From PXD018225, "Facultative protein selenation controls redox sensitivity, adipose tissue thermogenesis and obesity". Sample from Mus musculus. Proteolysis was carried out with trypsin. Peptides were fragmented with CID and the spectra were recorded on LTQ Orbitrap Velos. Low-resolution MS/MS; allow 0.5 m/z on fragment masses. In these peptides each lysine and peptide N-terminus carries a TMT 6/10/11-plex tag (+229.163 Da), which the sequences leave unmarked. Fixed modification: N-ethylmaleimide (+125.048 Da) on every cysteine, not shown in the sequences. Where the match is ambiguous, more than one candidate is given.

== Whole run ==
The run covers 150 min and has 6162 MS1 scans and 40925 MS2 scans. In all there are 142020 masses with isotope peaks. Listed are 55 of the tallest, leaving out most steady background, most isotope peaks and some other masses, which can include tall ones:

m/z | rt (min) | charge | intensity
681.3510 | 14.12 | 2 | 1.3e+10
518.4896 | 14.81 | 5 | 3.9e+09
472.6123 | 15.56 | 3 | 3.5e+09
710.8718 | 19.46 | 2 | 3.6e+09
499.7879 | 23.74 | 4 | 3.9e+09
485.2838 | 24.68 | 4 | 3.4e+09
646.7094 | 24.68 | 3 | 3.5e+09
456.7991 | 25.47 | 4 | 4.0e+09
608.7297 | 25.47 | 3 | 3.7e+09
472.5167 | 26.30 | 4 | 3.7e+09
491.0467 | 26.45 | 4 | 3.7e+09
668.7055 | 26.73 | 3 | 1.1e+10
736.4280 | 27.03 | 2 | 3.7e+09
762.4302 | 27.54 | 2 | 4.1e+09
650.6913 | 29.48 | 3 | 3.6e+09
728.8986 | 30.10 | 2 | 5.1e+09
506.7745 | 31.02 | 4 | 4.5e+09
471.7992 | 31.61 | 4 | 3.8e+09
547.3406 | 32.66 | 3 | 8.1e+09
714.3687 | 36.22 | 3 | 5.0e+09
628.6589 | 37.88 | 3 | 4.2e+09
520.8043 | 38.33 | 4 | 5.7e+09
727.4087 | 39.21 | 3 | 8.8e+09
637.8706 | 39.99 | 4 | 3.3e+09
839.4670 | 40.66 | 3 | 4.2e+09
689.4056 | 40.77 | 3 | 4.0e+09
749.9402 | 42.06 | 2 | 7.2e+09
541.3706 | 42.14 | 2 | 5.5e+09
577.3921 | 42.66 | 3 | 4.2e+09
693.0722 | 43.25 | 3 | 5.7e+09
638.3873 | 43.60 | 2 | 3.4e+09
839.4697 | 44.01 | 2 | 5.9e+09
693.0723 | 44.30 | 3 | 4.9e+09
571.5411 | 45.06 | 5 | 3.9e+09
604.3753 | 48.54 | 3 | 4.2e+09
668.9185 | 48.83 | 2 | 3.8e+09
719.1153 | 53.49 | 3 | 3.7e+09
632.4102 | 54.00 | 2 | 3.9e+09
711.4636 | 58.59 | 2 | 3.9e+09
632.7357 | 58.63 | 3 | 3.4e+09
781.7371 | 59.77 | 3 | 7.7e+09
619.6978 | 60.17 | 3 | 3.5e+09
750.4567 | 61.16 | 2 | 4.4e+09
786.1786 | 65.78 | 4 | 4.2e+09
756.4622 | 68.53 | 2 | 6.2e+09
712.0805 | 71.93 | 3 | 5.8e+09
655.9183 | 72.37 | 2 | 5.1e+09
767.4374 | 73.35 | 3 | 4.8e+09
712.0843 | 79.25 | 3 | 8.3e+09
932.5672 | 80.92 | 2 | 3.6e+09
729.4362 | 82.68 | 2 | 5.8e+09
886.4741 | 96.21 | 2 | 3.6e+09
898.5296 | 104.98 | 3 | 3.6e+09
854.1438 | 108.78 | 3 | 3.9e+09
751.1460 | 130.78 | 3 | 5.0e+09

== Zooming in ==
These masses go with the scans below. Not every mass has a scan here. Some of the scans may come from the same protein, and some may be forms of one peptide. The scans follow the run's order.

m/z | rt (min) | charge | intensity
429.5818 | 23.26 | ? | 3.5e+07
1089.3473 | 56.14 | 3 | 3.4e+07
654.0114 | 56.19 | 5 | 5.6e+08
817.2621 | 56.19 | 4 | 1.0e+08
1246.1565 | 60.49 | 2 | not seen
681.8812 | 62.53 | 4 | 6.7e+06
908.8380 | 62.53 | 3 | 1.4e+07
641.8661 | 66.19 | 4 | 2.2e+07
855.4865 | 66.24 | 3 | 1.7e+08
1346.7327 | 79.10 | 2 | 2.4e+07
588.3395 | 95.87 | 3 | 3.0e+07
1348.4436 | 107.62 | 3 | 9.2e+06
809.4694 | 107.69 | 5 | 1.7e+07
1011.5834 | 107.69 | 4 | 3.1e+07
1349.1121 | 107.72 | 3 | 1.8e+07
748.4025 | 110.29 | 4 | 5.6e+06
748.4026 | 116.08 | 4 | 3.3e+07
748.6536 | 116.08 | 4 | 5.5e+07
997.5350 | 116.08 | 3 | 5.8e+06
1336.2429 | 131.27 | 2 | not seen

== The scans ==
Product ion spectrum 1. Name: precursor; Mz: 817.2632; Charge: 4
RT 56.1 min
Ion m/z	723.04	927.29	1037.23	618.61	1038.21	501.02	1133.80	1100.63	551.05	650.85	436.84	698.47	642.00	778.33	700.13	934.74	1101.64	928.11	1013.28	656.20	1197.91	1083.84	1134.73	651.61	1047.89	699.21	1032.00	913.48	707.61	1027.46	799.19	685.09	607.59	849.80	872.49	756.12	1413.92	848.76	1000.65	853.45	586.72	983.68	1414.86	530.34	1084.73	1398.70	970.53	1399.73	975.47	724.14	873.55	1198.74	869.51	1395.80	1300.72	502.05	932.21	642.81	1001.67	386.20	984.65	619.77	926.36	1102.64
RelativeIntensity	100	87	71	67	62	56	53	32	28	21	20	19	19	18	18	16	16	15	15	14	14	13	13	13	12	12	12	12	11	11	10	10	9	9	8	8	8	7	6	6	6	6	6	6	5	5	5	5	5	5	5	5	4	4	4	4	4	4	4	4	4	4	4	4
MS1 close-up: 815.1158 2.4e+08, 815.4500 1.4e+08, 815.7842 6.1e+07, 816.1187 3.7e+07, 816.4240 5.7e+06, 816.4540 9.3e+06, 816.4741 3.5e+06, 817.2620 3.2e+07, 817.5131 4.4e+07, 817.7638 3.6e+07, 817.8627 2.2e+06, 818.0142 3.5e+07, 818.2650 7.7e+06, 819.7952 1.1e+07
Candidate peptides:
- IKGDLDISIPKPEGDLKGPK (very strong)
Assignments:
  436.84 b4 2+
  501.02 y5 2+
  530.34 y3
  551.05 b6 2+
  607.59 b7 2+
  618.61 y11 3+
  650.85 b8 2+
  656.20 y12 3+ or b12 3+
  700.13 y9 2+
  707.61 b9 2+
  723.04 y14 3+
  799.19 y16 3+
  872.49 b4
  873.55 b4 13C
  927.29 y11 2+
  934.74 b11 2+
  1000.65 y5
  1001.67 y5 13C
  1027.46 y13 2+
  1047.89 b13 2+
  1083.84 y14 2+
  1100.63 b6
  1101.64 b6 13C
  1133.80 b15 2+
  1197.91 y16 2+
  1300.72 b8
  1395.80 b9-H2O
  1398.70 y9
  1399.73 y9 13C
  1413.92 b9
  1414.86 b9 13C

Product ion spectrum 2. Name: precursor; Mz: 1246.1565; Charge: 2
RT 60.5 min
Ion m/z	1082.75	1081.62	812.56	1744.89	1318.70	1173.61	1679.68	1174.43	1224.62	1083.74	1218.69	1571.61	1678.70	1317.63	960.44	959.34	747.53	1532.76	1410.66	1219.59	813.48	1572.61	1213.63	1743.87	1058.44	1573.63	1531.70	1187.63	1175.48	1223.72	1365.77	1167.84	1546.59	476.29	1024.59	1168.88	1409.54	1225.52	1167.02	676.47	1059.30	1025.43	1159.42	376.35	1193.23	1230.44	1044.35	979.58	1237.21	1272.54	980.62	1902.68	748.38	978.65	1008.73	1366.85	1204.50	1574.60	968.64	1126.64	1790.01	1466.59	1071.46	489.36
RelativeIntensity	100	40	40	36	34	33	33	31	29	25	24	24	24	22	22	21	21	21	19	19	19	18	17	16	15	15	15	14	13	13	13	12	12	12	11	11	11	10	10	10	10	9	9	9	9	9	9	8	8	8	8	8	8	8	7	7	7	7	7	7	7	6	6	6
Candidate peptides:
- MDISAPDVDVHGPDWHLK selected as M+1 (very strong)
Assignments:
  376.35 y1
  476.29 b2
  489.36 y2
  676.47 b4
  747.53 b5
  748.38 b5 13C
  812.56 y4
  813.48 y4 13C
  959.34 b7
  1024.59 y6
  1025.43 y6 13C
  1058.44 b8
  1059.30 b8 13C
  1081.62 y7
  1173.61 b9
  1174.43 b9 13C
  1218.69 y8
  1219.59 y8 13C
  1272.54 b10
  1317.63 y9
  1409.54 b11
  1466.59 b12
  1531.70 y11
  1678.70 b14
  1743.87 y13

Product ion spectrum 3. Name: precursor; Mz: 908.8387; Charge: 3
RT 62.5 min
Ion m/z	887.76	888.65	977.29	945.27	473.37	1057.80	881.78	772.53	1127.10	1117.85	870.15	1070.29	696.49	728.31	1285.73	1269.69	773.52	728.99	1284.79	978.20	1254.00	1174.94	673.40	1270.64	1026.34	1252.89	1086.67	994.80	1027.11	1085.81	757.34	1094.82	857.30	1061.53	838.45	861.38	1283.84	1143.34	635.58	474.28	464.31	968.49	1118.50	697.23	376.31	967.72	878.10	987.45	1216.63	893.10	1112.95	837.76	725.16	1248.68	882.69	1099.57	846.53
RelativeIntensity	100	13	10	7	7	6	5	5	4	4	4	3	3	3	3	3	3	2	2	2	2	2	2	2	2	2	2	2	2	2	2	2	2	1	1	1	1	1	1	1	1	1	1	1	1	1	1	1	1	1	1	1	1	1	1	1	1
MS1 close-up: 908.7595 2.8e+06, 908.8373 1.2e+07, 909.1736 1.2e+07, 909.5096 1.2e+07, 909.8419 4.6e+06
Candidate peptides:
- FSM[Oxidation]PGFKGEGPEVDVSLPK (very strong)
Assignments:
  473.37 y2
  474.28 y2 13C
  673.40 y4
  772.53 y5
  773.52 y5 13C
  870.15 b12 2+
  887.76 y6
  888.65 y6 13C
  977.29 b14 2+
  1057.80 y16 2+
  1070.29 b16 2+

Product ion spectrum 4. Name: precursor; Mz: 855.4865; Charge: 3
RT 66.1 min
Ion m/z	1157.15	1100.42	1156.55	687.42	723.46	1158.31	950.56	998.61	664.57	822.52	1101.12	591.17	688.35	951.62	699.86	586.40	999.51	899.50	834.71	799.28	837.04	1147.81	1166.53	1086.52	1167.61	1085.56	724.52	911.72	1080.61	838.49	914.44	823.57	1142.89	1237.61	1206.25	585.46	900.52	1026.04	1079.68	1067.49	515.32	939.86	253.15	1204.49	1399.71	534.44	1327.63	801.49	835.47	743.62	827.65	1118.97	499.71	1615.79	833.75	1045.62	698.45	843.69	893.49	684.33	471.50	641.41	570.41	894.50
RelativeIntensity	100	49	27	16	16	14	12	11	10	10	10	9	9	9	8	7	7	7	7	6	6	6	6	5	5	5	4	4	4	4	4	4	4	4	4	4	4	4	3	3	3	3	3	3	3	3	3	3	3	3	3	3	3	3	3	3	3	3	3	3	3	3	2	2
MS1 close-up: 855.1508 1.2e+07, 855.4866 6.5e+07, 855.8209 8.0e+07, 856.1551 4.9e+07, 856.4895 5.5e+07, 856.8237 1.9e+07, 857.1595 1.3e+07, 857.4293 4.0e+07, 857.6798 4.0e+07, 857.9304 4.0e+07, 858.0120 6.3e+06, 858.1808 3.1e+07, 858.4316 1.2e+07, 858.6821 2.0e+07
Candidate peptides:
- VSVATPDVSLEASEGAVKLPH (very strong)
Assignments:
  253.15 y2
  515.32 b3
  586.40 b4
  591.17 b10-H2O 2+
  664.57 b11 2+
  687.42 b5
  688.35 b5 13C
  699.86 b12 2+
  723.46 y4
  724.52 y4 13C
  743.62 b13 2+
  822.52 y5
  823.57 y5 13C
  893.49 y6
  899.50 b7
  900.52 b7 13C
  950.56 y7
  951.62 y7 13C
  998.61 b8
  999.51 b8 13C
  1067.49 b9-H2O
  1079.68 y8
  1085.56 b9
  1100.42 b18 2+
  1157.15 b19 2+
  1166.53 y9
  1167.61 y9 13C
  1237.61 y10
  1327.63 b11

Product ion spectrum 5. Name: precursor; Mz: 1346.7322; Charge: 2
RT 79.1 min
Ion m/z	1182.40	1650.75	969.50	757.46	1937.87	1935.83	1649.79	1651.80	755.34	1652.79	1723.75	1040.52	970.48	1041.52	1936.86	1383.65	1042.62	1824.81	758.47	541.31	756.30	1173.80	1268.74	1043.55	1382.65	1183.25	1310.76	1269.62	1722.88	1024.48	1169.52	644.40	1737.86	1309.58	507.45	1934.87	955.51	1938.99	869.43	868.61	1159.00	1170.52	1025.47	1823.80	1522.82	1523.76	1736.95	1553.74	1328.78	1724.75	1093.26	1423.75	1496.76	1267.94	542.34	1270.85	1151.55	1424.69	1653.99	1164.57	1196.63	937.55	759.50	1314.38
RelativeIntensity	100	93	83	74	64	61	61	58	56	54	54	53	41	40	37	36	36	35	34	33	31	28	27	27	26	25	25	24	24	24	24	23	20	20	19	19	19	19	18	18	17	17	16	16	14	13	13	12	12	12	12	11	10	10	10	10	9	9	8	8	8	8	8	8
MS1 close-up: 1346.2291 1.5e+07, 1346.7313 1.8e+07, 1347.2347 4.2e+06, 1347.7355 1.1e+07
Candidate peptides:
- VPDVDISSPGINVEAPDIHMK selected as M+1 (strong)
Assignments:
  507.45 y2
  541.31 b3
  542.34 b3 13C
  644.40 y3
  755.34 b5
  756.30 b5 13C
  757.46 y4
  758.47 y4 13C
  869.43 y14 2+
  937.55 b7-H2O
  955.51 b7
  969.50 y6
  970.48 y6 13C
  1024.48 b8-H2O
  1025.47 b8-H2O 13C
  1040.52 y7
  1041.52 y7 13C
  1093.26 b19 2+
  1151.55 y8-H2O
  1169.52 y8
  1170.52 y8 13C
  1182.40 y20 2+
  1196.63 b10
  1268.74 y9
  1269.62 y9 13C
  1309.58 b11
  1382.65 y10
  1423.75 b12
  1424.69 b12 13C
  1522.82 b13
  1523.76 b13 13C
  1649.79 y13
  1722.88 b15
  1736.95 y14
  1823.80 y15
  1934.87 b17

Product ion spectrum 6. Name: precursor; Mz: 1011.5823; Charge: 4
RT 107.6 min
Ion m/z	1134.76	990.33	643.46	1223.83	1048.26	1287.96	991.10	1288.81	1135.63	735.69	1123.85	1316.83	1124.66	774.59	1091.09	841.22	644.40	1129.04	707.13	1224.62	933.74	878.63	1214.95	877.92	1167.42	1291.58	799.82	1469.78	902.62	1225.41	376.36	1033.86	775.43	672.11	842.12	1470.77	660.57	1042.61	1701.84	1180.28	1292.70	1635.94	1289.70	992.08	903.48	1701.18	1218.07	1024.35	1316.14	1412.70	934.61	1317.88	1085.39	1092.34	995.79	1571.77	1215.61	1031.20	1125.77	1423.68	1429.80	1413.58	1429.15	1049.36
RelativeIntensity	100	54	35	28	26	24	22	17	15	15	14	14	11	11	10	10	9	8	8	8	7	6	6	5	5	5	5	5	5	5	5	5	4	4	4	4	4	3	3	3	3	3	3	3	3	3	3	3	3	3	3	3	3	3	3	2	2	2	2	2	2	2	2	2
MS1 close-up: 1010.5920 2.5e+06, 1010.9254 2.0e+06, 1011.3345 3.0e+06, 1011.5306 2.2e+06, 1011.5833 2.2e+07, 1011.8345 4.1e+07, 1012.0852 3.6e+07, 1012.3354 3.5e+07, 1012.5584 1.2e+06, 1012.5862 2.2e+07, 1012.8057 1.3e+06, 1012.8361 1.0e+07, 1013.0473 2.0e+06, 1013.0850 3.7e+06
Candidate peptides:
- GSLGAAGELKGPAIGGALPGISIQGPEGNLQMPGIK (strong)
Assignments:
  376.36 y1
  643.46 y4
  644.40 y4 13C
  672.11 b10 2+
  707.13 y11 2+
  735.69 y12 2+
  774.59 y5
  775.43 y5 13C
  841.22 b14 2+
  902.62 y6
  903.48 y6 13C
  933.74 b17 2+
  990.33 b18 2+
  1123.85 b21 2+
  1223.83 b23 2+
  1287.96 b24 2+
  1412.70 y11
  1413.58 y11 13C
  1469.78 y12
  1470.77 y12 13C
  1701.18 b32 2+

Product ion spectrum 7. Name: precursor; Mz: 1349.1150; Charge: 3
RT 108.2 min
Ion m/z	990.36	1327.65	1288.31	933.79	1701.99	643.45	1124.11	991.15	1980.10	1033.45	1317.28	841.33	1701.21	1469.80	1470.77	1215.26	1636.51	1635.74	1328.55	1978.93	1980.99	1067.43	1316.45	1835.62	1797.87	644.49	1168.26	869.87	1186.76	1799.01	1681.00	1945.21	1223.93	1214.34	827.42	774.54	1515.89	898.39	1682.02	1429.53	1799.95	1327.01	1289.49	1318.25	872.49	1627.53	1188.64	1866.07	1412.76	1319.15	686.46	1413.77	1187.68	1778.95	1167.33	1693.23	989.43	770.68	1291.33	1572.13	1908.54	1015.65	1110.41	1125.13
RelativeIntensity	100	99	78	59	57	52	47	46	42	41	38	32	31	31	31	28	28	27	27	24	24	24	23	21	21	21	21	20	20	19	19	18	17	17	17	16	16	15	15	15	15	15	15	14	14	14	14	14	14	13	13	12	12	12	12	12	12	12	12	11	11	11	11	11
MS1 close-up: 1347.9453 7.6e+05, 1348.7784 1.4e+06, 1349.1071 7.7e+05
Candidate peptides:
- GSLGAAGELKGPAIGGALPGISIQGPEGNLQMPGIK selected as M+2 (strong)
Assignments:
  643.45 y4
  644.49 y4 13C
  686.46 b6
  774.54 y5
  841.33 b14 2+
  869.87 b15 2+
  872.49 b8
  933.79 b17 2+
  990.36 b18 2+
  1015.65 y7
  1033.45 y18 2+
  1067.43 b20 2+
  1124.11 b21 2+
  1167.33 b22 2+
  1186.76 y9
  1187.68 y9 13C
  1223.93 b23 2+
  1316.45 b25 2+
  1412.76 y11
  1413.77 y11 13C
  1429.53 b27 2+
  1469.80 y12
  1470.77 y12 13C
  1635.74 b31 2+
  1681.00 b14
  1682.02 b14 13C
  1701.21 b32 2+
  1778.95 y33 2+
  1797.87 y15
  1799.01 y15 13C
  1835.62 y34 2+
  1866.07 b17
  1978.93 b18

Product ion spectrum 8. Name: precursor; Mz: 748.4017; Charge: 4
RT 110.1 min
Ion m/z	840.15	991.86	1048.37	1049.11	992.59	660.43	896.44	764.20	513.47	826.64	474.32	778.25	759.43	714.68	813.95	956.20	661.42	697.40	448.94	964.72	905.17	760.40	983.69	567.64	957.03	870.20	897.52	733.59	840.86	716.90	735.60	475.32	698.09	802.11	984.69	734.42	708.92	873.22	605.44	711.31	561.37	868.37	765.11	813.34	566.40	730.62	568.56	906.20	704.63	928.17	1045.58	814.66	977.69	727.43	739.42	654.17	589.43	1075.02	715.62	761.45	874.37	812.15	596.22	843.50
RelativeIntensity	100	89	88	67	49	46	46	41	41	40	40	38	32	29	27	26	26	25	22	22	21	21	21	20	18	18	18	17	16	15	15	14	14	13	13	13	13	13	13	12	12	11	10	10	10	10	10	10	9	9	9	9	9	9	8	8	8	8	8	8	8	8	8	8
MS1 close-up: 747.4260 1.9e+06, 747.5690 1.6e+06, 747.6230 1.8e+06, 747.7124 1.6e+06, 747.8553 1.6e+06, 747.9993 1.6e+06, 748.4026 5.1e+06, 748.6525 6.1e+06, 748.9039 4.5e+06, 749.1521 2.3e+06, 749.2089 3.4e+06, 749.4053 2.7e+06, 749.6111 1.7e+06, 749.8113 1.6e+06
Candidate peptides:
- VQAERPDTMLGVVCGALHVADVSLR (very strong)
Assignments:
  448.94 y8 2+
  474.32 y4
  475.32 y4 13C
  513.47 b7 2+
  589.43 y5
  660.43 y6
  661.42 y6 13C
  759.43 y7
  764.20 b12 2+
  840.15 b21 3+
  896.44 y8
  897.52 y8 13C
  956.20 b15 2+
  983.69 y18 2+
  991.86 b16 2+
  992.59 y9-NH3
  1048.37 b17 2+

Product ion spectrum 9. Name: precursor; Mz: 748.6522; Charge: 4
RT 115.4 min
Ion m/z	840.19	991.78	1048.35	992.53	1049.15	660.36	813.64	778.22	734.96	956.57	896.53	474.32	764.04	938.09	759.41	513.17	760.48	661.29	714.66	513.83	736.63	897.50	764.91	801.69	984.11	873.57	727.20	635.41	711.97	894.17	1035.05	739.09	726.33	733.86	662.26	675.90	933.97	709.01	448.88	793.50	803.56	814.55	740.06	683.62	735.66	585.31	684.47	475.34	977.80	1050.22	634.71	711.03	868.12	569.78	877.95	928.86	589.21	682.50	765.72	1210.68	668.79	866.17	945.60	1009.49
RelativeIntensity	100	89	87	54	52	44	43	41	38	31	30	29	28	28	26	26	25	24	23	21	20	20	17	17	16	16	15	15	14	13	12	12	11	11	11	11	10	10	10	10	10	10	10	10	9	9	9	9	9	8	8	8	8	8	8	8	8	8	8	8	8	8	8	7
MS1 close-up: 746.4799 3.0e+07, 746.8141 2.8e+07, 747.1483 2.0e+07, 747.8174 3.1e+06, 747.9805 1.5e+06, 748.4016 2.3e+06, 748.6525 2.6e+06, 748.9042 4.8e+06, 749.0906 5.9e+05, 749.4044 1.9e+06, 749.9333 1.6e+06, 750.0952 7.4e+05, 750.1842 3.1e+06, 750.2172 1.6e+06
Candidate peptides:
- VQAERPDTMLGVVCGALHVADVSLR selected as M+1 (weak)
- VQ[Deamidated]AERPDTMLGVVCGALHVADVSLR (very weak)
A deamidated peptide is hard to tell from a heavier isotope of the unmodified one.
Assignments, taking the likeliest candidate:
  448.88 y8 2+
  474.32 y4
  475.34 y4 13C
  589.21 y5
  660.36 y6
  661.29 y6 13C
  683.62 y12 2+
  714.66 b11 2+
  759.41 y7
  764.04 b12 2+
  813.64 b13 2+
  896.53 y8
  897.50 y8 13C
  991.78 b16 2+
  1009.49 y9
  1048.35 b17 2+

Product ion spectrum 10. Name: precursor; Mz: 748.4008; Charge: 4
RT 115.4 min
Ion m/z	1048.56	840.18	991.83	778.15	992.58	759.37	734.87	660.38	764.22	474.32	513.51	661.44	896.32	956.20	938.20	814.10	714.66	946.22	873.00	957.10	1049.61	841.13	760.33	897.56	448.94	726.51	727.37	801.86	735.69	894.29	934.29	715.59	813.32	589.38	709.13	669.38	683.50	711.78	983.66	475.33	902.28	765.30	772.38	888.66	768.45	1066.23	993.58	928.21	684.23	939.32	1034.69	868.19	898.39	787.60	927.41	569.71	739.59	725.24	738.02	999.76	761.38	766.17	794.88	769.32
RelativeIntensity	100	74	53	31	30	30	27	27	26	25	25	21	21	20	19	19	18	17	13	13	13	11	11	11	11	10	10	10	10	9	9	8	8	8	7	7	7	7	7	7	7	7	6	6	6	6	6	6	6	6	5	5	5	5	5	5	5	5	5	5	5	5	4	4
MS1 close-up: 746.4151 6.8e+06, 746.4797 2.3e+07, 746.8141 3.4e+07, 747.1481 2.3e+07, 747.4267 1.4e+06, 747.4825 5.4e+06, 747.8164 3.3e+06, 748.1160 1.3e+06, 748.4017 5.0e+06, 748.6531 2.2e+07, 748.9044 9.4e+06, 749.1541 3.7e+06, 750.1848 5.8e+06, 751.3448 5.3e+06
The same precursor as scan 8, but 5 min later. The peaks in common include that scan's b21 3+, y4, y5, y6, y7, y8, y8 2+ and y18 2+.
Candidate peptides:
- VQAERPDTMLGVVCGALHVADVSLR (very strong)
Assignments:
  448.94 y8 2+
  474.32 y4
  475.33 y4 13C
  513.51 b7 2+
  589.38 y5
  660.38 y6
  683.50 y12 2+
  714.66 b11 2+
  759.37 y7
  760.33 y7 13C
  764.22 b12 2+
  778.15 b19 3+
  840.18 b21 3+
  873.00 b22 3+
  896.32 y8
  927.41 b14 2+
  956.20 b15 2+
  983.66 y18 2+
  991.83 b16 2+

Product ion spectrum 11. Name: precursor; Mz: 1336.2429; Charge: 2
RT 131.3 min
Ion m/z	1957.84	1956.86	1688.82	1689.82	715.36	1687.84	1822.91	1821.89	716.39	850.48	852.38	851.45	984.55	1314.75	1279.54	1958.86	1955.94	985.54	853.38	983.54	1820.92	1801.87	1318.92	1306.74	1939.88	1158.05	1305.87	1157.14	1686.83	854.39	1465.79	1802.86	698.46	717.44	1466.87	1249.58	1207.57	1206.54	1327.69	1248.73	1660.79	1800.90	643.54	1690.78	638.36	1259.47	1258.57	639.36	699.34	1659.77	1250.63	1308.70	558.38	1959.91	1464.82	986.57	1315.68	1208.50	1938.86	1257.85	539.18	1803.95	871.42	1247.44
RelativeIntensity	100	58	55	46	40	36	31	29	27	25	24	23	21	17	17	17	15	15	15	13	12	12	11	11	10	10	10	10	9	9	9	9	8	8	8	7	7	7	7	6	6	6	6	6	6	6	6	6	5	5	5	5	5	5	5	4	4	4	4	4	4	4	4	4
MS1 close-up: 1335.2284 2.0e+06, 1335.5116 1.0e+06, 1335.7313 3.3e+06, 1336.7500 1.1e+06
Candidate peptides:
- TLRDPSLPLLELQDIMTSVSGR selected as M+1 (weak)
Assignments:
  698.46 b4-NH3
  715.36 b4
  850.48 y8
  871.42 a6
  984.55 a7
  1206.54 y11
  1248.73 b21 2+
  1318.92 b10-NH3
  1464.82 b11
  1687.84 b13-H2O
  1688.82 b13-NH3
  1689.82 b13-NH3 13C
  1820.92 b14
  1938.86 y18-NH3
  1955.94 y18

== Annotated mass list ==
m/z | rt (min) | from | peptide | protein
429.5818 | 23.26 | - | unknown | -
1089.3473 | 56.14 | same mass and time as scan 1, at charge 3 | IKGDLDISIPKPEGDLKGPK | Ahnak
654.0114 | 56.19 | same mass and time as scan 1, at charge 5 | IKGDLDISIPKPEGDLKGPK | Ahnak
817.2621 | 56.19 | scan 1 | IKGDLDISIPKPEGDLKGPK | Ahnak
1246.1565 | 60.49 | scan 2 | MDISAPDVDVHGPDWHLK selected as M+1 | Ahnak
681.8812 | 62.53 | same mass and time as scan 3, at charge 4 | FSM[Oxidation]PGFKGEGPEVDVSLPK | Ahnak
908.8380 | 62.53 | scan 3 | FSM[Oxidation]PGFKGEGPEVDVSLPK | Ahnak
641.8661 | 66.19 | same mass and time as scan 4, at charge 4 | VSVATPDVSLEASEGAVKLPH | Ahnak
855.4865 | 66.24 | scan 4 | VSVATPDVSLEASEGAVKLPH | Ahnak
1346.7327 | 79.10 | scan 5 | VPDVDISSPGINVEAPDIHMK selected as M+1 | Ahnak
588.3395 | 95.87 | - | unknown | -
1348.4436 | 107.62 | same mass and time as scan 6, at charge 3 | GSLGAAGELKGPAIGGALPGISIQGPEGNLQMPGIK | Ahnak
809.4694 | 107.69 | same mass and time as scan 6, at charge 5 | GSLGAAGELKGPAIGGALPGISIQGPEGNLQMPGIK | Ahnak
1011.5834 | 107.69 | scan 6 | GSLGAAGELKGPAIGGALPGISIQGPEGNLQMPGIK | Ahnak
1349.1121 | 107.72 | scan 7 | GSLGAAGELKGPAIGGALPGISIQGPEGNLQMPGIK selected as M+2 | Ahnak
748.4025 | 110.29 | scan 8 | VQAERPDTMLGVVCGALHVADVSLR | Acaca
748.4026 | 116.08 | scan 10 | VQAERPDTMLGVVCGALHVADVSLR | Acaca
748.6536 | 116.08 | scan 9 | VQAERPDTMLGVVCGALHVADVSLR selected as M+1 (uncertain) | Acaca
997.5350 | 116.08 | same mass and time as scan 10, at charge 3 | VQAERPDTMLGVVCGALHVADVSLR | Acaca
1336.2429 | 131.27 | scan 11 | TLRDPSLPLLELQDIMTSVSGR selected as M+1 (uncertain) | Acaca, if the peptide is right

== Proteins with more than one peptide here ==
- Scans 1, 2, 3, 4, 5, 6 and 7: 6 peptides of AHNAK nucleoprotein (Ahnak, E9Q616). These scans cover residues 3338-3356, 3948-3965, 4311-4330, 4899-4919, 5165-5185 and 5243-5278 of its 5656 residues.